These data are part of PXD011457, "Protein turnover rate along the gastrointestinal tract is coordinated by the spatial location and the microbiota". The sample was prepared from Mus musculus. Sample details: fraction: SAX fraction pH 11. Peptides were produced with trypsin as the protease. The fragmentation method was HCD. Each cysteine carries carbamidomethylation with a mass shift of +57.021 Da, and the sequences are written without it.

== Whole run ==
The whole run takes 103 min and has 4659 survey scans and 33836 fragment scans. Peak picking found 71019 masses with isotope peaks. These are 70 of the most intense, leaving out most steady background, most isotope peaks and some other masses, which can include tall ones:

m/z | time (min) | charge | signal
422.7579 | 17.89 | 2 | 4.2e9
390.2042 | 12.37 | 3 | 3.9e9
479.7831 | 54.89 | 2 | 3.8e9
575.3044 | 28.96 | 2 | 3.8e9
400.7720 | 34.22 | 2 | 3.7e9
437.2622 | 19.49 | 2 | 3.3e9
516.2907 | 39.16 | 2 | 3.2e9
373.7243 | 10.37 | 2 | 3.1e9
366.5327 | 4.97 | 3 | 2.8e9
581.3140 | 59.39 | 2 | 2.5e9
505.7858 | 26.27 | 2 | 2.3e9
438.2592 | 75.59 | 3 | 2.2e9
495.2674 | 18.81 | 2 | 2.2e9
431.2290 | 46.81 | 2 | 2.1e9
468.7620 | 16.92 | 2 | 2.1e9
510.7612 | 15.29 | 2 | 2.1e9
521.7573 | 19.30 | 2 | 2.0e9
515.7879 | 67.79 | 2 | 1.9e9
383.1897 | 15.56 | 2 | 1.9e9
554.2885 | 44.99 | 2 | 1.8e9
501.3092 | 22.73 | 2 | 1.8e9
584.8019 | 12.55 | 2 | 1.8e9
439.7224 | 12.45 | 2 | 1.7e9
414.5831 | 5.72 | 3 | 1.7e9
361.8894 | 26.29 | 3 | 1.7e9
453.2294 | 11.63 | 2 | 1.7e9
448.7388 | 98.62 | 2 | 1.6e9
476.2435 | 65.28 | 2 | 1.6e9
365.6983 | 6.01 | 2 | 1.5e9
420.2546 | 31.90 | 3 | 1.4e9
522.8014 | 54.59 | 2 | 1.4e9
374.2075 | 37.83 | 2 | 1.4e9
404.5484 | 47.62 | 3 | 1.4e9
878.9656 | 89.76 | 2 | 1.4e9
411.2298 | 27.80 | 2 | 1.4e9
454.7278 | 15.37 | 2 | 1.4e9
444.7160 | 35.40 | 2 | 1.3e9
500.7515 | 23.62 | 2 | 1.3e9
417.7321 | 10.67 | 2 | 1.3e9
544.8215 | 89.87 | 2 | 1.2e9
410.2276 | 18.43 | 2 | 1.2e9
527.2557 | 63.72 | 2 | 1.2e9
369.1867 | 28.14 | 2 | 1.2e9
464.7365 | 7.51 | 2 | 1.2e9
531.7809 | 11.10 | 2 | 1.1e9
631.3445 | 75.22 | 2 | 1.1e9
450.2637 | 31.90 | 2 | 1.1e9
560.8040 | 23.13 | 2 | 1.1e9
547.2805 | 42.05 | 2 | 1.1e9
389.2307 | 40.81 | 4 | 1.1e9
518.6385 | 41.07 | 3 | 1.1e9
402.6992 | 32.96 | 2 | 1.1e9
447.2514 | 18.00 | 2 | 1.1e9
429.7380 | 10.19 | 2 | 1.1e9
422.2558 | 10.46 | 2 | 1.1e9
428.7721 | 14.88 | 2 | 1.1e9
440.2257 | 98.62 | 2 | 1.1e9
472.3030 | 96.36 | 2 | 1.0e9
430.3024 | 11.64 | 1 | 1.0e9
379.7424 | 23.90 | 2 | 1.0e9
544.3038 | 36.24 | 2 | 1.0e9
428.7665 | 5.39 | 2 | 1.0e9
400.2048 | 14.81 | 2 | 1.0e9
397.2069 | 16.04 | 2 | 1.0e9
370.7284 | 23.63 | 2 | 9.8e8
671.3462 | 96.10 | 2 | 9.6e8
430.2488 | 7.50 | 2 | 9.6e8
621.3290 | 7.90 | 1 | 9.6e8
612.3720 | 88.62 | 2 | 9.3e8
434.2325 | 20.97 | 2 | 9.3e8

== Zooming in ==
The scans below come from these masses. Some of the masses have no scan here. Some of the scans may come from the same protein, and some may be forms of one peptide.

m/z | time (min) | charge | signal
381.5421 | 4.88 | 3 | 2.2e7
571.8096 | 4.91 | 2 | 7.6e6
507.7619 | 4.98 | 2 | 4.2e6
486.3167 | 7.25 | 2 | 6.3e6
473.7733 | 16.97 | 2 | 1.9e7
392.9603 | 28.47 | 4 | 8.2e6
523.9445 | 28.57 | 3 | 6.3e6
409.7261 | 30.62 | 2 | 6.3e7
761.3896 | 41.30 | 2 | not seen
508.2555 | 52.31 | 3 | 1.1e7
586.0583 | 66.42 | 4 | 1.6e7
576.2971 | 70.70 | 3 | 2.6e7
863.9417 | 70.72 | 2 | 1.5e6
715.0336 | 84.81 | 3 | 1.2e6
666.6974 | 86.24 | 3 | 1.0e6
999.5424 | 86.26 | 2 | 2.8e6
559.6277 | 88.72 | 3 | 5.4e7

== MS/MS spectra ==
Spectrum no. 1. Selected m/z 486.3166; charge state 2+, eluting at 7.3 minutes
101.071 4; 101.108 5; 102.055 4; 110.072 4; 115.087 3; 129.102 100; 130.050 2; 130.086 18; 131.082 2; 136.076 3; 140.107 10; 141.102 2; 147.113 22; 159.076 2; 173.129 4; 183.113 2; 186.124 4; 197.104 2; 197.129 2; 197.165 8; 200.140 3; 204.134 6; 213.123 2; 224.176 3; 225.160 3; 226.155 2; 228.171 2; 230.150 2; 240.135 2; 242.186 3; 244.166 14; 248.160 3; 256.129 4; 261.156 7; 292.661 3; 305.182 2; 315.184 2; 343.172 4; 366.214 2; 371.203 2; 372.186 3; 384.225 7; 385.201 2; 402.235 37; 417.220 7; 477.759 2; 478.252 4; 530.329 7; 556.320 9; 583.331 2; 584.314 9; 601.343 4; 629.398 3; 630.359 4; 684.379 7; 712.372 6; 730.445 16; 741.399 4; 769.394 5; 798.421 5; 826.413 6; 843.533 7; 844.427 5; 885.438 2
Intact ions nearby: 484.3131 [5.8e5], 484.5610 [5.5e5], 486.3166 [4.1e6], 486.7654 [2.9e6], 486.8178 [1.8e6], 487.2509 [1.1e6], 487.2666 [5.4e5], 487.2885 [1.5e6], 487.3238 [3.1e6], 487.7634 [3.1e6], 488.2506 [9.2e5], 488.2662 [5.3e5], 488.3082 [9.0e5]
Top candidate: KLTVKPGTK (99%)
Protein: Poly [ADP-ribose] polymerase 1 (Parp1, P11103)
Peaks accounted for: 101.108 = a1 | 129.102 = y1-18 | 130.086 = y1-17 | 147.113 = y1 | 224.176 = b2-18 | 225.160 = b2-17 | 230.150 = y2-18 | 242.186 = b2 | 248.160 = y2 | 256.129 = PGT internal | 305.182 = y3 | 384.225 = y4-18 | 402.235 = y4 | 530.329 = y5 | 629.398 = y6 | 730.445 = y7 | 843.533 = y8

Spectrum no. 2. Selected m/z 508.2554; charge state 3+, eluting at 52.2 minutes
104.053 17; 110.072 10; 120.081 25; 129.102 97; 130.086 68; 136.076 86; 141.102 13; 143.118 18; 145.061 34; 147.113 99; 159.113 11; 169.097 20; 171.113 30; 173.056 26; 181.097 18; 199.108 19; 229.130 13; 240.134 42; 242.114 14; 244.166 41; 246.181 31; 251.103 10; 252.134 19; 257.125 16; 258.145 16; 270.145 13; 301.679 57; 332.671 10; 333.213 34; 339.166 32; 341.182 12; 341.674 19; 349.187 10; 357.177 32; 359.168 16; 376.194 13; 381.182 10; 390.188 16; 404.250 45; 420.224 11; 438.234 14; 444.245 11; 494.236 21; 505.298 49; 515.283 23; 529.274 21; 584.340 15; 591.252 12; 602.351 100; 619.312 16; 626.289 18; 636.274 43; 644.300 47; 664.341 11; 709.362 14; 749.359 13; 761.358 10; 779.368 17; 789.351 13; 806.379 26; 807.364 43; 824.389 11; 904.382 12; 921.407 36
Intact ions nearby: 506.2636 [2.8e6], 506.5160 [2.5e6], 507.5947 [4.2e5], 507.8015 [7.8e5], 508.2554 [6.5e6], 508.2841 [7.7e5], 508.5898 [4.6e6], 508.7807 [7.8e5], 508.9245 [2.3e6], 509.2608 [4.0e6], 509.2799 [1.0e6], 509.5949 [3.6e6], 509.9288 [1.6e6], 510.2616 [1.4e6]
Top candidate: N[Deamidated]GLSRDYNPTASVK (98%)
Protein: Hexokinase-1 (Hk1, P17710)
Peaks accounted for: 129.102 = y1-18 | 130.086 = y1-17 | 136.076 = immonium Y | 143.118 = GL-28 internal | 145.061 = a2 | 147.113 = y1 | 171.113 = GL internal | 173.056 = b2 | 181.097 = PT-18 internal | 199.108 = PT internal | 246.181 = y2 | 252.134 = PTA-18 internal | 258.145 = a3 | 270.145 = PTA internal | 301.679 = y6(2+) | 333.213 = y3 | 357.177 = PTAS internal | 359.168 = SRD internal | 404.250 = y4 | 505.298 = y5 | 529.274 = b5 | 584.340 = y6-18 | 602.351 = y6 | 619.312 = y11(2+) | 626.289 = b6-18 | 644.300 = b6 | 779.368 = a7 | 789.351 = b7-18 | 807.364 = b7 | 904.382 = b8-17 | 921.407 = b8

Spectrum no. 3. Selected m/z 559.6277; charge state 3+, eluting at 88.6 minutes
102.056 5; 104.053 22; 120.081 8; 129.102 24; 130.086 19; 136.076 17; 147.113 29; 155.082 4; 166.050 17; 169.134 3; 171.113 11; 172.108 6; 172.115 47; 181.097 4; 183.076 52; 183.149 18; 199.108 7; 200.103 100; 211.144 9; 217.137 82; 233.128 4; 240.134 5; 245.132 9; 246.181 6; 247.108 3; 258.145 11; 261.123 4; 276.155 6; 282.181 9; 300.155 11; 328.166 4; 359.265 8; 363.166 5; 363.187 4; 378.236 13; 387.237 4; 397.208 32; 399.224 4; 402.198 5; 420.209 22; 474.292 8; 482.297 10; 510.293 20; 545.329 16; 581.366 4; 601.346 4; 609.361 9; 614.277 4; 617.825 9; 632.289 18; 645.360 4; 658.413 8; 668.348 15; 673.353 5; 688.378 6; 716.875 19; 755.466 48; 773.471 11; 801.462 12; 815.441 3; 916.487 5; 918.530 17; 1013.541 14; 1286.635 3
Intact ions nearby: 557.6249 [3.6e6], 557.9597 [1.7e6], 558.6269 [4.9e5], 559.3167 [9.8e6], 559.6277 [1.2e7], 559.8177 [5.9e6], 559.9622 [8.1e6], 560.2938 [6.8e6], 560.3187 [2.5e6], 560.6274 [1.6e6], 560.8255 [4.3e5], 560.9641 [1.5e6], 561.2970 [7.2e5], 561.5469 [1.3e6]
Top candidate: MLPTFVRSIPDGSEK (99%)
Protein: Hexokinase-1 (Hk1, P17710)
Peaks accounted for: 102.056 = immonium E | 104.053 = immonium M | 120.081 = immonium F | 129.102 = y1-18 | 130.086 = y1-17 | 147.113 = y1 | 217.137 = a2 | 245.132 = b2 | 258.145 = y2-18 | 276.155 = y2 | 363.187 = y3 | 402.198 = y4-18 | 420.209 = y4 | 601.346 = PTFVR internal | 614.277 = y6-18 | 617.825 = y11(2+) | 632.289 = y6 | 668.348 = y12(2+) | 688.378 = PTFVRS internal | 716.875 = y13(2+)
Likely co-fragmented peptide: AQYPIADLVK, charge 2, m/z 559.32; its peaks: 200.103 = b2 | 246.181 = y2 | 359.265 = y3 | 363.166 = b3 | 474.292 = y4 | 545.329 = y5 | 658.413 = y6 | 755.466 = y7 | 918.530 = y8

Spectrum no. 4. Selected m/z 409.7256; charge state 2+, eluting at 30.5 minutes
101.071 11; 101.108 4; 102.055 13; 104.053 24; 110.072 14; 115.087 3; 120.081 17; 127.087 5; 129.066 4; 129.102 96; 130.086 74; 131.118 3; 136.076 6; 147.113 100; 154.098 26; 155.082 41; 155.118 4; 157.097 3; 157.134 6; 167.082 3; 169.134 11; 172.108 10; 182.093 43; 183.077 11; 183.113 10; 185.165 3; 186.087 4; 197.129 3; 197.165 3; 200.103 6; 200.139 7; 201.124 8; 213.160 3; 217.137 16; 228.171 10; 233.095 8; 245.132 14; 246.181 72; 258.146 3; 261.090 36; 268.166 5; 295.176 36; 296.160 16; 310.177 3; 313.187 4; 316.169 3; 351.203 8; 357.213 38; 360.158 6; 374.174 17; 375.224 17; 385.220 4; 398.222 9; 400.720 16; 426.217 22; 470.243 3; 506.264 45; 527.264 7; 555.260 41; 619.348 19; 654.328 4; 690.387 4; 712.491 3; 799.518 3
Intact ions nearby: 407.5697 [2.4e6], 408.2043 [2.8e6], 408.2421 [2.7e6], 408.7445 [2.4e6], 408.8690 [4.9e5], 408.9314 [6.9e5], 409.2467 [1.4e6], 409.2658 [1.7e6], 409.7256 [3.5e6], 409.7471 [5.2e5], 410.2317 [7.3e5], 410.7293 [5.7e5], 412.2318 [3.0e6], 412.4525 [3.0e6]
Top candidate: QALMEVK (99%)
Protein: Hexokinase-1 (Hk1, P17710)
Peaks accounted for: 101.071 = a1 | 101.108 = immonium K | 102.055 = immonium E | 104.053 = immonium M | 129.102 = y1-18 | 130.086 = y1-17 | 147.113 = y1 | 172.108 = a2 | 182.093 = b2-18 | 183.077 = b2-17 | 200.103 = b2 | 217.137 = LM-28 internal | 228.171 = y2-18 | 233.095 = ME-28 internal | 245.132 = LM internal | 246.181 = y2 | 261.090 = ME internal | 295.176 = b3-18 | 296.160 = b3-17 | 310.177 = y5(2+) | 313.187 = b3 | 316.169 = ALM internal | 357.213 = y3-18 | 360.158 = MEV internal | 374.174 = LME internal | 375.224 = y3 | 400.720 = precursor-18(2+) | 426.217 = b4-18 | 506.264 = y4 | 555.260 = b5-18 | 619.348 = y5 | 654.328 = b6-18 | 690.387 = y6

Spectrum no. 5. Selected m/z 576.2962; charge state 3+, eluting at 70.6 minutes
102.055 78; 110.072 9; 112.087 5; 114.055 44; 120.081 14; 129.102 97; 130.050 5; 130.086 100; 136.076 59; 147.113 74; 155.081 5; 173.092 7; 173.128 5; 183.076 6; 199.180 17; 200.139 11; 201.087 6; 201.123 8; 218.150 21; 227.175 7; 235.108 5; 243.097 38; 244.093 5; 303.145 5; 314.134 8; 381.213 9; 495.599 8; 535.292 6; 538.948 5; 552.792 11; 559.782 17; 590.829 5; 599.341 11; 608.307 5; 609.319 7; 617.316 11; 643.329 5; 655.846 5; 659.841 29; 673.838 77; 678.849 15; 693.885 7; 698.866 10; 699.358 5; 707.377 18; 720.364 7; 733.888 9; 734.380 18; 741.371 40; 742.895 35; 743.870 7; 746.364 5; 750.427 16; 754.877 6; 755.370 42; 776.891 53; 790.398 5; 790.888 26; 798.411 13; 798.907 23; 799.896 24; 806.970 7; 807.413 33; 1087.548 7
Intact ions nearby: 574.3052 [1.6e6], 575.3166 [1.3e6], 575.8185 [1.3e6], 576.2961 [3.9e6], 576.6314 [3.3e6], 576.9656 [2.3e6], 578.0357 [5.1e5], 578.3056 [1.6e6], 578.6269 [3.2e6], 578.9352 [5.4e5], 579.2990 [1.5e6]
Top candidate: [Acetyl]-AEASERLYRVEYAK (99%)
Protein: Poly [ADP-ribose] polymerase 1 (Parp1, P11103) (or a close relative)
Peaks accounted for: 102.055 = immonium E | 112.087 = immonium R-17 | 114.055 = b1 | 129.102 = y1-18 | 130.086 = y1-17 | 136.076 = immonium Y | 147.113 = y1 | 173.092 = EA-28 internal | 183.076 = EA-18 internal | 200.139 = y2-18 | 201.087 = EA internal | 201.123 = y2-17 | 218.150 = y2 | 235.108 = YA internal | 243.097 = b2 | 314.134 = b3 | 381.213 = y3 | 495.599 = y12(3+) | 559.782 = b9(2+) | 590.829 = y9-17(2+) | 599.341 = y9(2+) | 609.319 = y5 | 673.838 = b11(2+) | 698.866 = y11-17(2+) | 707.377 = y11(2+) | 733.888 = y12-18(2+) | 734.380 = y12-17(2+) | 742.895 = y12(2+) | 746.364 = b12-18(2+) | 755.370 = b12(2+) | 790.888 = b13(2+) | 798.411 = y13-18(2+) | 798.907 = y13-17(2+) | 807.413 = y13(2+)

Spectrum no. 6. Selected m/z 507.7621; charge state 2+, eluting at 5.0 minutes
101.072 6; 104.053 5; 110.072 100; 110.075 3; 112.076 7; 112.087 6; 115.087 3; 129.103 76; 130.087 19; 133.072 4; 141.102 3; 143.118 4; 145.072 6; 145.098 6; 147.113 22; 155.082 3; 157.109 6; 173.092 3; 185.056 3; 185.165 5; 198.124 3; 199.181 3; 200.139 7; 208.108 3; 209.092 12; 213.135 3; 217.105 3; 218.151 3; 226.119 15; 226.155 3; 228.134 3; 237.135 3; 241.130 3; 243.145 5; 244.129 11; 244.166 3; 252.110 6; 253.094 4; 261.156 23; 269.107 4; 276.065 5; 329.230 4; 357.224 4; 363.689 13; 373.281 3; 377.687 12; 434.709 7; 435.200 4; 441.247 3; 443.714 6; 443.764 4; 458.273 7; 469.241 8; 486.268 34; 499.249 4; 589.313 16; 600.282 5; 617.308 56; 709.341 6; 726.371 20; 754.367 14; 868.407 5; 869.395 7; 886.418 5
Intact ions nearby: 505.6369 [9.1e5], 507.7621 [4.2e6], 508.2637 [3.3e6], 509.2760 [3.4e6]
Top candidate: RTVEMHNK (99%)
Protein: Hexokinase-1 (Hk1, P17710)
Peaks accounted for: 104.053 = immonium M | 110.072 = immonium H | 112.087 = immonium R-17 | 129.103 = y1-18 | 130.087 = y1-17 | 147.113 = y1 | 241.130 = b2-17 | 243.145 = y2-18 | 244.129 = y2-17 | 252.110 = HN internal | 261.156 = y2 | 269.107 = MH internal | 329.230 = a3 | 357.224 = b3 | 377.687 = b6(2+) | 434.709 = b7(2+) | 458.273 = a4 | 469.241 = b4-17 | 486.268 = b4 | 499.249 = precursor-17(2+) | 589.313 = a5 | 600.282 = b5-17 | 617.308 = b5 | 726.371 = a6 | 754.367 = b6 | 868.407 = b7

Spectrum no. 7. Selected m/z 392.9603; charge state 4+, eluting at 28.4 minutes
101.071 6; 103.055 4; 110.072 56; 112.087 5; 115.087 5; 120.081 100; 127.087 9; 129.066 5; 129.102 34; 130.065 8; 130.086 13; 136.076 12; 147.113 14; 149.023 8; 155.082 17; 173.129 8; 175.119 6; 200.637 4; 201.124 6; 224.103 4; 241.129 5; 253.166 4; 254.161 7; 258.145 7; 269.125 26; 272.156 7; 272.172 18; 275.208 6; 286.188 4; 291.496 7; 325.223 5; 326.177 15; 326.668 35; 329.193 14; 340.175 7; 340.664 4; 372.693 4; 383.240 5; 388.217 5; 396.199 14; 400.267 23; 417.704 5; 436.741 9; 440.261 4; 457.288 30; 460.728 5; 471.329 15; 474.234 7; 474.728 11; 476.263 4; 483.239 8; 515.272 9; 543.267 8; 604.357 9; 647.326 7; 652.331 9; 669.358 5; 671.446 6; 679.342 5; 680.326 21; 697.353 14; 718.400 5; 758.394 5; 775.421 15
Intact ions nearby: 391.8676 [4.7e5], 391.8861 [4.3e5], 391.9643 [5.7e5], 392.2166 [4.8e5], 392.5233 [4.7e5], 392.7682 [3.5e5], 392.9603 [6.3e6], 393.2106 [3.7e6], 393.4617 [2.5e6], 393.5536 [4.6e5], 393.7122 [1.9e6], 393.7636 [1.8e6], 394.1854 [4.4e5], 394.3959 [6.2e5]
Top candidate: QQRFHPGNFGPRK (99%)
Protein: Small ribosomal subunit protein mS25 (Mrps25, Q9D125)
Peaks accounted for: 101.071 = a1 | 110.072 = immonium H | 112.087 = immonium R-17 | 120.081 = immonium F | 127.087 = PG-28 internal | 129.102 = y1-18 | 130.086 = y1-17 | 147.113 = y1 | 155.082 = PG internal | 200.637 = y3(2+) | 254.161 = PR internal | 269.125 = PGN internal | 286.188 = y2-17 | 291.496 = y8(3+) | 340.175 = b5-18(2+) | 340.664 = b5-17(2+) | 383.240 = y3-17 | 388.217 = y7(2+) | 396.199 = b3-17 | 400.267 = y3 | 417.704 = b7-17(2+) | 436.741 = y8(2+) | 440.261 = y4-17 | 457.288 = y4 | 474.234 = b8-18(2+) | 474.728 = b8-17(2+) | 483.239 = b8(2+) | 543.267 = b4-17 | 604.357 = y5 | 669.358 = a5 | 679.342 = b5-18 | 680.326 = b5-17 | 697.353 = b5 | 718.400 = y6 | 758.394 = y7-17 | 775.421 = y7

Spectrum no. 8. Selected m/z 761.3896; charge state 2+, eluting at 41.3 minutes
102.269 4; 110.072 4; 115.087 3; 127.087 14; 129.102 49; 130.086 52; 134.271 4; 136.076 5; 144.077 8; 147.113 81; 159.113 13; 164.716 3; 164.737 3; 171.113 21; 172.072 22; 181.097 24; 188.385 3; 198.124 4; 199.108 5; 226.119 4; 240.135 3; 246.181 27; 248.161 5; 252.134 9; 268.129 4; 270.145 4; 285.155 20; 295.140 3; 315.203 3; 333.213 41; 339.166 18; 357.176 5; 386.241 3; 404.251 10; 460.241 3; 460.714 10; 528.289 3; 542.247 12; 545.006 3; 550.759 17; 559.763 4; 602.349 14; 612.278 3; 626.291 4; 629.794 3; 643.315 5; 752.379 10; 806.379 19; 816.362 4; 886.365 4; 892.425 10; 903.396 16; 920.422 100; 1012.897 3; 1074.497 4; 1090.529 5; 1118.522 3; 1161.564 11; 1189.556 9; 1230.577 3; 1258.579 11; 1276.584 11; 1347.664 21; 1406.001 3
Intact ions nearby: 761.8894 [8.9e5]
Compared with scan 2, this peptide measures about 0.98 Da lighter. Shared peaks include that scan's y1, y2, y3, y4 and y6. Moved by the same mass: that scan's b2 to 172.072, b5 to 528.289, b6 to 643.315, b7 to 806.379, b8 to 920.422.
Top candidate: NGLSRDYNPTASVK (99%)
Protein: Hexokinase-1 (Hk1, P17710)
Peaks accounted for: 129.102 = y1-18 | 130.086 = y1-17 | 136.076 = immonium Y | 144.077 = a2 | 147.113 = y1 | 171.113 = GL internal | 172.072 = b2 | 181.097 = PT-18 internal | 199.108 = PT internal | 246.181 = y2 | 252.134 = PTA-18 internal | 268.129 = b3-17 | 270.145 = PTA internal | 285.155 = b3 | 315.203 = y3-18 | 333.213 = y3 | 357.176 = PTAS internal | 386.241 = y4-18 | 404.251 = y4 | 460.714 = b8(2+) | 528.289 = b5 | 550.759 = b10-18(2+) | 559.763 = b10(2+) | 602.349 = y6 | 626.291 = b6-17 | 629.794 = b12-18(2+) | 643.315 = b6 | 752.379 = precursor-18(2+) | 806.379 = b7 | 892.425 = a8 | 903.396 = b8-17 | 920.422 = b8 | 1090.529 = a10 | 1118.522 = b10 | 1161.564 = a11 | 1189.556 = b11 | 1258.579 = b12-18 | 1276.584 = b12

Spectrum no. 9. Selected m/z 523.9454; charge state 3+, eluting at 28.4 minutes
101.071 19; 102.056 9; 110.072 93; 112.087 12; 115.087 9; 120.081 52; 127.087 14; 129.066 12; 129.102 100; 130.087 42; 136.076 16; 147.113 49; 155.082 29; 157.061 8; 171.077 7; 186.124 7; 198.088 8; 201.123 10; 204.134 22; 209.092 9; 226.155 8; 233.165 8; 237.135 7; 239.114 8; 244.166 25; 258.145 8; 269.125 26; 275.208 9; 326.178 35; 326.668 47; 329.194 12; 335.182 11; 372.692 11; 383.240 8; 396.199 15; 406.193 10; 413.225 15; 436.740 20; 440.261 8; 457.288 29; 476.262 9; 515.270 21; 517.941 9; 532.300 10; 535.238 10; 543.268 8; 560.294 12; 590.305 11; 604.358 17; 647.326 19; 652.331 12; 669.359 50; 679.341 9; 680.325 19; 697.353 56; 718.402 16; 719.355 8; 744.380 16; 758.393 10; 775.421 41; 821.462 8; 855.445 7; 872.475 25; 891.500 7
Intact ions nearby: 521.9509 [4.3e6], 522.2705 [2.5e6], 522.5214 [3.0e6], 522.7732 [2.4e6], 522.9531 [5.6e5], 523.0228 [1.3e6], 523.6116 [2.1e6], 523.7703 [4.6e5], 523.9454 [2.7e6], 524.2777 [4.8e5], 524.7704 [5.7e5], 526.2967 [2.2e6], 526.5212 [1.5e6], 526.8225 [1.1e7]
Top candidate: QQRFHPGNFGPRK isolated at M+1 (99%)
Protein: Small ribosomal subunit protein mS25 (Mrps25, Q9D125)
Peaks accounted for: 101.071 = a1 | 110.072 = immonium H | 112.087 = immonium R-17 | 120.081 = immonium F | 127.087 = PG-28 internal | 129.102 = y1-18 | 130.087 = y1-17 | 147.113 = y1 | 155.082 = PG internal | 239.114 = b2-18 | 269.125 = PGN internal | 383.240 = y3-17 | 396.199 = b3-17 | 413.225 = b3 | 436.740 = y8(2+) | 440.261 = y4-17 | 457.288 = y4 | 517.941 = precursor-17(3+) | 532.300 = a4 | 543.268 = b4-17 | 560.294 = b4 | 604.358 = y5 | 669.359 = a5 | 679.341 = b5-18 | 680.325 = b5-17 | 697.353 = b5 | 718.402 = y6 | 758.393 = y7-17 | 775.421 = y7 | 855.445 = y8-17 | 872.475 = y8

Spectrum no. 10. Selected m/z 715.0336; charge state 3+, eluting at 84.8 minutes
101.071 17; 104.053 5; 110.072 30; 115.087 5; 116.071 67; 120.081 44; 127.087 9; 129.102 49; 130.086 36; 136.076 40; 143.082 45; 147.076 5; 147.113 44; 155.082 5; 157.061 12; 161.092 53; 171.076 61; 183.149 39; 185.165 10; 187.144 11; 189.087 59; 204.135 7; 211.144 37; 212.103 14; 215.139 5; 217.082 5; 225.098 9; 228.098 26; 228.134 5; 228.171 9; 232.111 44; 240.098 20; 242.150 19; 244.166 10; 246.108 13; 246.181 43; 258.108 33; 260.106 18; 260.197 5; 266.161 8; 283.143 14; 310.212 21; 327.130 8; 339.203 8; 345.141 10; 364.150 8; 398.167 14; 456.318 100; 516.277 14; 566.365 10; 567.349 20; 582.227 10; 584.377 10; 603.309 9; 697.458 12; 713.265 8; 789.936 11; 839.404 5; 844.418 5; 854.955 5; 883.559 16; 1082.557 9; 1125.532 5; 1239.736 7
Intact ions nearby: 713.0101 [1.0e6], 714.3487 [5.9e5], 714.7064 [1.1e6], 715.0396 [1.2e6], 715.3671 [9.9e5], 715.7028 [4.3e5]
Top candidate: STSSAMGGSHQDLSVIQPIVK isolated at M+1 (90%)
Protein: Rab-3A-interacting protein (Rab3ip, Q68EF0)
Peaks accounted for: 101.071 = immonium Q | 104.053 = immonium M | 110.072 = immonium H | 129.102 = y1-18 | 130.086 = y1-17 | 147.113 = y1 | 161.092 = a2 | 171.076 = b2-18 | 183.149 = PI-28 internal | 189.087 = b2 | 211.144 = PI internal | 225.098 = SH internal | 228.098 = SSA-18 internal | 228.171 = y2-18 | 242.150 = IQ internal | 246.108 = SSA internal | 246.181 = y2 | 258.108 = b3-18 | 260.106 = AMG internal | 310.212 = PIV internal | 339.203 = IQP internal | 345.141 = b4-18 | 456.318 = y4 | 567.349 = y5-17 | 584.377 = y5 | 697.458 = y6 | 854.955 = y16(2+) | 883.559 = y8 | 1239.736 = y11

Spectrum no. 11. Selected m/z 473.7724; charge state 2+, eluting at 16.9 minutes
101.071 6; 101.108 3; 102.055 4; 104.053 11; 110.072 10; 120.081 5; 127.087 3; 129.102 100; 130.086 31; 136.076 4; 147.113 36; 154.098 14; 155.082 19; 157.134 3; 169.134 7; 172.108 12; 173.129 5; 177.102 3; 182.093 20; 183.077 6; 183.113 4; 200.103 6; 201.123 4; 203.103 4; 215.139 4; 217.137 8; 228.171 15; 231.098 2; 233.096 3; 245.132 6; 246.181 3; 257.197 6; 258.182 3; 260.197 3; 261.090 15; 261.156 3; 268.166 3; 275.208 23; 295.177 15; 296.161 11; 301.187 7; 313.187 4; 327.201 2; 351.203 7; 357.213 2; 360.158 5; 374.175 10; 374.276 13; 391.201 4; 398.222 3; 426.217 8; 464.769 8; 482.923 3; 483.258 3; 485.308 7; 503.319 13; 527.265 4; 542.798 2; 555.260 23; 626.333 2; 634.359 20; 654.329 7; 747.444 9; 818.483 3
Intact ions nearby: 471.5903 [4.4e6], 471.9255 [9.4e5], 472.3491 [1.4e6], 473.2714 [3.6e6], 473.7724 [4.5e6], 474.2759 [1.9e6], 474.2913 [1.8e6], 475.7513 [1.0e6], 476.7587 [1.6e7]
Compared with scan 4, this peptide measures about 128.09 Da heavier. Shared peaks include scan 4's b2, b3 and y1. Shifted by that mass: that scan's y2 to 374.276 (y3 here), y3 to 503.319 (y4 here), y4 to 634.359 (y5 here), y5 to 747.444 (y6 here), y6 to 818.483 (y7 here).
Top candidate: QALMEVKK (99%)
Protein: Hexokinase-1 (Hk1, P17710)
Peaks accounted for: 101.071 = a1 | 101.108 = immonium K | 102.055 = immonium E | 104.053 = immonium M | 129.102 = y1-18 | 130.086 = y1-17 | 147.113 = y1 | 172.108 = a2 | 182.093 = b2-18 | 183.077 = b2-17 | 200.103 = b2 | 217.137 = LM-28 internal | 228.171 = VK internal | 233.096 = ME-28 internal | 245.132 = LM internal | 257.197 = y2-18 | 258.182 = y2-17 | 261.090 = ME internal | 275.208 = y2 | 295.177 = b3-18 | 296.161 = b3-17 | 313.187 = b3 | 357.213 = EVK internal | 360.158 = MEV internal | 374.175 = LME internal | 374.276 = y3 | 426.217 = b4-18 | 464.769 = precursor-18(2+) | 485.308 = y4-18 | 503.319 = y4 | 555.260 = b5-18 | 634.359 = y5 | 654.329 = b6-18 | 747.444 = y6 | 818.483 = y7

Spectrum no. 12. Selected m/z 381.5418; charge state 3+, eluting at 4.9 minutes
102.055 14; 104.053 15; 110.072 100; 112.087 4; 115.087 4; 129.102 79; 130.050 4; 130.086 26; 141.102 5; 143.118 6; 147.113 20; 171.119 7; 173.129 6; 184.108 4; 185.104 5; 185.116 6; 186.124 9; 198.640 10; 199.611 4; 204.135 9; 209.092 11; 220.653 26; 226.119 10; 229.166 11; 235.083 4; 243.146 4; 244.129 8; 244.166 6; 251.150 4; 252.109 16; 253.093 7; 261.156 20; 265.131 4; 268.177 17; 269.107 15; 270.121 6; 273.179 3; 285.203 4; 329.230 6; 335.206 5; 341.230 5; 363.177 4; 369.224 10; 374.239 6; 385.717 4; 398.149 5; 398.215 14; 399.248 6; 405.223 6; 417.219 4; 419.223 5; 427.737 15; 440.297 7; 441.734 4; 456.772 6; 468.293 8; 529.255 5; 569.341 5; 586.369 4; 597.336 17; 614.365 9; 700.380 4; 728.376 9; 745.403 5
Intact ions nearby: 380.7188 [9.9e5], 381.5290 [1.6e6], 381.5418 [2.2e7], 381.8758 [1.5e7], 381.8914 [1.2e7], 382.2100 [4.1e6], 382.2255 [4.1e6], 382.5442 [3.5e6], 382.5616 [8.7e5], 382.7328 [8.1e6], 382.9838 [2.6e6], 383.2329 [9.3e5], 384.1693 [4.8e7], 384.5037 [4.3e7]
Compared with scan 6, this peptide measures about 128.09 Da heavier. The peaks in common include scan 6's y1 and y2. Shifted by that mass, divided by the ion's charge: that scan's b4 to 614.365 (b5 here), b5 to 745.403 (b6 here), b6(2+) to 441.734 (b7(2+) here).
Top candidate: KRTVEMHNK (99%)
Protein: Hexokinase-1 (Hk1, P17710)
Peaks accounted for: 102.055 = immonium E | 104.053 = immonium M | 110.072 = immonium H | 112.087 = immonium R-17 | 129.102 = y1-18 | 130.086 = y1-17 | 147.113 = y1 | 185.116 = b3-17(2+) | 199.611 = y3(2+) | 243.146 = y2-18 | 244.129 = y2-17 | 252.109 = HN internal | 261.156 = y2 | 265.131 = y4(2+) | 268.177 = b2-17 | 269.107 = MH internal | 285.203 = b2 | 369.224 = b3-17 | 398.149 = EMH internal | 398.215 = y3 | 441.734 = b7(2+) | 468.293 = b4-17 | 529.255 = y4 | 586.369 = a5 | 597.336 = b5-17 | 614.365 = b5 | 728.376 = b6-17 | 745.403 = b6

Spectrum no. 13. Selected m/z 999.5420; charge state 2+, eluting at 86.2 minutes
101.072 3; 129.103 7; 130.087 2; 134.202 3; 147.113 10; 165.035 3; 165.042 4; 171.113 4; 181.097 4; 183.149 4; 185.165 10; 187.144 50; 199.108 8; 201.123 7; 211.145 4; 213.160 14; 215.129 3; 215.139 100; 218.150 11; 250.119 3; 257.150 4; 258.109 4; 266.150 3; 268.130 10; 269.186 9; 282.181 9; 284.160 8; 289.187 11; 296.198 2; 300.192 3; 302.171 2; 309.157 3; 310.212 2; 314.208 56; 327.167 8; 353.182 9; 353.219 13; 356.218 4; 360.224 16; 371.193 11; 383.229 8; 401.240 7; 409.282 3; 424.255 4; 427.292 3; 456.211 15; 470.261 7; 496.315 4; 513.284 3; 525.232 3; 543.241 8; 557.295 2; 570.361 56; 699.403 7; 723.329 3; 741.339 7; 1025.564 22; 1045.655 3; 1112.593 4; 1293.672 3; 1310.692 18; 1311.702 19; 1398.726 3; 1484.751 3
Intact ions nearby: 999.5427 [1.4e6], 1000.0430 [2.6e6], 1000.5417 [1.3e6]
Top candidate: TLVLSSSPTSPTQEPLAAAK (99%)
Protein: Rab-3A-interacting protein (Rab3ip, Q68EF0)
Peaks accounted for: 101.072 = immonium Q | 129.103 = y1-18 | 130.087 = y1-17 | 147.113 = y1 | 171.113 = PT-28 internal | 181.097 = PT-18 internal | 183.149 = PL-28 internal | 185.165 = LV-28 internal | 187.144 = a2 | 199.108 = PT internal | 201.123 = y2-17 | 211.145 = PL internal | 213.160 = LV internal | 215.139 = b2 | 218.150 = y2 | 258.109 = QE internal | 282.181 = PLA internal | 289.187 = y3 | 296.198 = b3-18 | 300.192 = VLS internal | 309.157 = PTQ-18 internal | 314.208 = b3 | 327.167 = PTQ internal | 353.219 = PLAA internal | 360.224 = y4 | 409.282 = b4-18 | 424.255 = PLAAA internal | 427.292 = b4 | 456.211 = PTQE internal | 496.315 = b5-18 | 513.284 = y10(2+) | 570.361 = y6 | 699.403 = y7 | 1025.564 = y10 | 1112.593 = y11 | 1293.672 = y13-17 | 1310.692 = y13 | 1311.702 = y13 M+1 | 1484.751 = y15

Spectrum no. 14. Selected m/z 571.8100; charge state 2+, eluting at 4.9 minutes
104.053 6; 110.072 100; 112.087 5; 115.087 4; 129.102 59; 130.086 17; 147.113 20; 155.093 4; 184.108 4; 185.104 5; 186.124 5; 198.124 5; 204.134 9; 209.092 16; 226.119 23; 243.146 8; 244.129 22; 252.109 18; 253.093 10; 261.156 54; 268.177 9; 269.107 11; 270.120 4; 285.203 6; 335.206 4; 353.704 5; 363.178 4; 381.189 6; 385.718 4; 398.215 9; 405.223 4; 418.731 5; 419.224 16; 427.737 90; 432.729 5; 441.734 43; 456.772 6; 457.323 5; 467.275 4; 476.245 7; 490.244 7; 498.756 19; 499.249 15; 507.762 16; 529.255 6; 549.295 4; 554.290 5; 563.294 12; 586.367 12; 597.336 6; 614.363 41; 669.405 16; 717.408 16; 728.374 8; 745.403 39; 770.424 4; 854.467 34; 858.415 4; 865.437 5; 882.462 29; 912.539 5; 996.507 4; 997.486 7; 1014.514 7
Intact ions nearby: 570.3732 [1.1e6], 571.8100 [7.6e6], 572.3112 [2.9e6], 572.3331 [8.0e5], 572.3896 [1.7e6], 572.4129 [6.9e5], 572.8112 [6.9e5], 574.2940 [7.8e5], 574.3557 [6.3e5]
Same neutral mass as scan 12, at another charge and at about the same time. The peaks in common include that scan's b2, b5, b6, b7(2+), y1, y2, y3 and y4.
Top candidate: KRTVEMHNK (99%)
Protein: Hexokinase-1 (Hk1, P17710)
Peaks accounted for: 104.053 = immonium M | 110.072 = immonium H | 112.087 = immonium R-17 | 129.102 = y1-18 | 130.086 = y1-17 | 147.113 = y1 | 243.146 = y2-18 | 244.129 = y2-17 | 252.109 = HN internal | 261.156 = y2 | 268.177 = b2-17 | 269.107 = MH internal | 285.203 = b2 | 381.189 = y3-17 | 398.215 = y3 | 432.729 = b7-18(2+) | 441.734 = b7(2+) | 490.244 = b8-17(2+) | 498.756 = b8(2+) | 499.249 = y8-17(2+) | 507.762 = y8(2+) | 529.255 = y4 | 563.294 = precursor-17(2+) | 586.367 = a5 | 597.336 = b5-17 | 614.363 = b5 | 717.408 = a6 | 728.374 = b6-17 | 745.403 = b6 | 854.467 = a7 | 858.415 = y7 | 865.437 = b7-17 | 882.462 = b7 | 996.507 = b8 | 997.486 = y8-17 | 1014.514 = y8

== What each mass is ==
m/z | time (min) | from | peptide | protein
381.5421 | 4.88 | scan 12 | KRTVEMHNK | Hk1
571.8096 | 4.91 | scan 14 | KRTVEMHNK | Hk1
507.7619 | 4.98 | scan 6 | RTVEMHNK | Hk1
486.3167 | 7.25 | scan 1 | KLTVKPGTK | Parp1
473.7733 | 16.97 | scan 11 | QALMEVKK | Hk1
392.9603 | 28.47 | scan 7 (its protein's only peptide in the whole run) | QQRFHPGNFGPRK | Mrps25 (rests on one peptide)
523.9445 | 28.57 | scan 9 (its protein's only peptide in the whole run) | QQRFHPGNFGPRK isolated at M+1 | Mrps25 (rests on one peptide)
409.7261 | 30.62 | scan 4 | QALMEVK | Hk1
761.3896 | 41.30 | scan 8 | NGLSRDYNPTASVK | Hk1
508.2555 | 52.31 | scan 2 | N[Deamidated]GLSRDYNPTASVK | Hk1
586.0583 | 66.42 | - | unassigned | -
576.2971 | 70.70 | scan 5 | [Acetyl]-AEASERLYRVEYAK | Parp1 (or a close relative)
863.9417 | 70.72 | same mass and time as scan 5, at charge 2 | [Acetyl]-AEASERLYRVEYAK | Parp1 (or a close relative)
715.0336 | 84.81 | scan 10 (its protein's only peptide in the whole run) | STSSAMGGSHQDLSVIQPIVK isolated at M+1 | Rab3ip (rests on one peptide)
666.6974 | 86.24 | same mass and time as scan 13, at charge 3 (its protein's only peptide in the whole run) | TLVLSSSPTSPTQEPLAAAK | Rab3ip (rests on one peptide)
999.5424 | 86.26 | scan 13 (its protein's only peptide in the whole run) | TLVLSSSPTSPTQEPLAAAK | Rab3ip (rests on one peptide)
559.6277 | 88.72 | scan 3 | MLPTFVRSIPDGSEK | Hk1

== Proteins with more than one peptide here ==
- Scans 1 and 5: 2 peptides of Poly [ADP-ribose] polymerase 1 (Parp1, P11103). These scans cover residues 2-15 and 653-661 of its 1013 residues. 1 of the peptides could also come from a close relative.
- Scans 2, 3, 4, 6, 8, 11, 12 and 14: 6 peptides of Hexokinase-1 (Hk1, P17710). These scans cover residues 105-133, 538-545 and 606-614 of its 974 residues.
- Scans 10 and 13: 2 peptides of Rab-3A-interacting protein (Rab3ip, Q68EF0). These scans cover residues 209-228 and 240-260 of its 428 residues.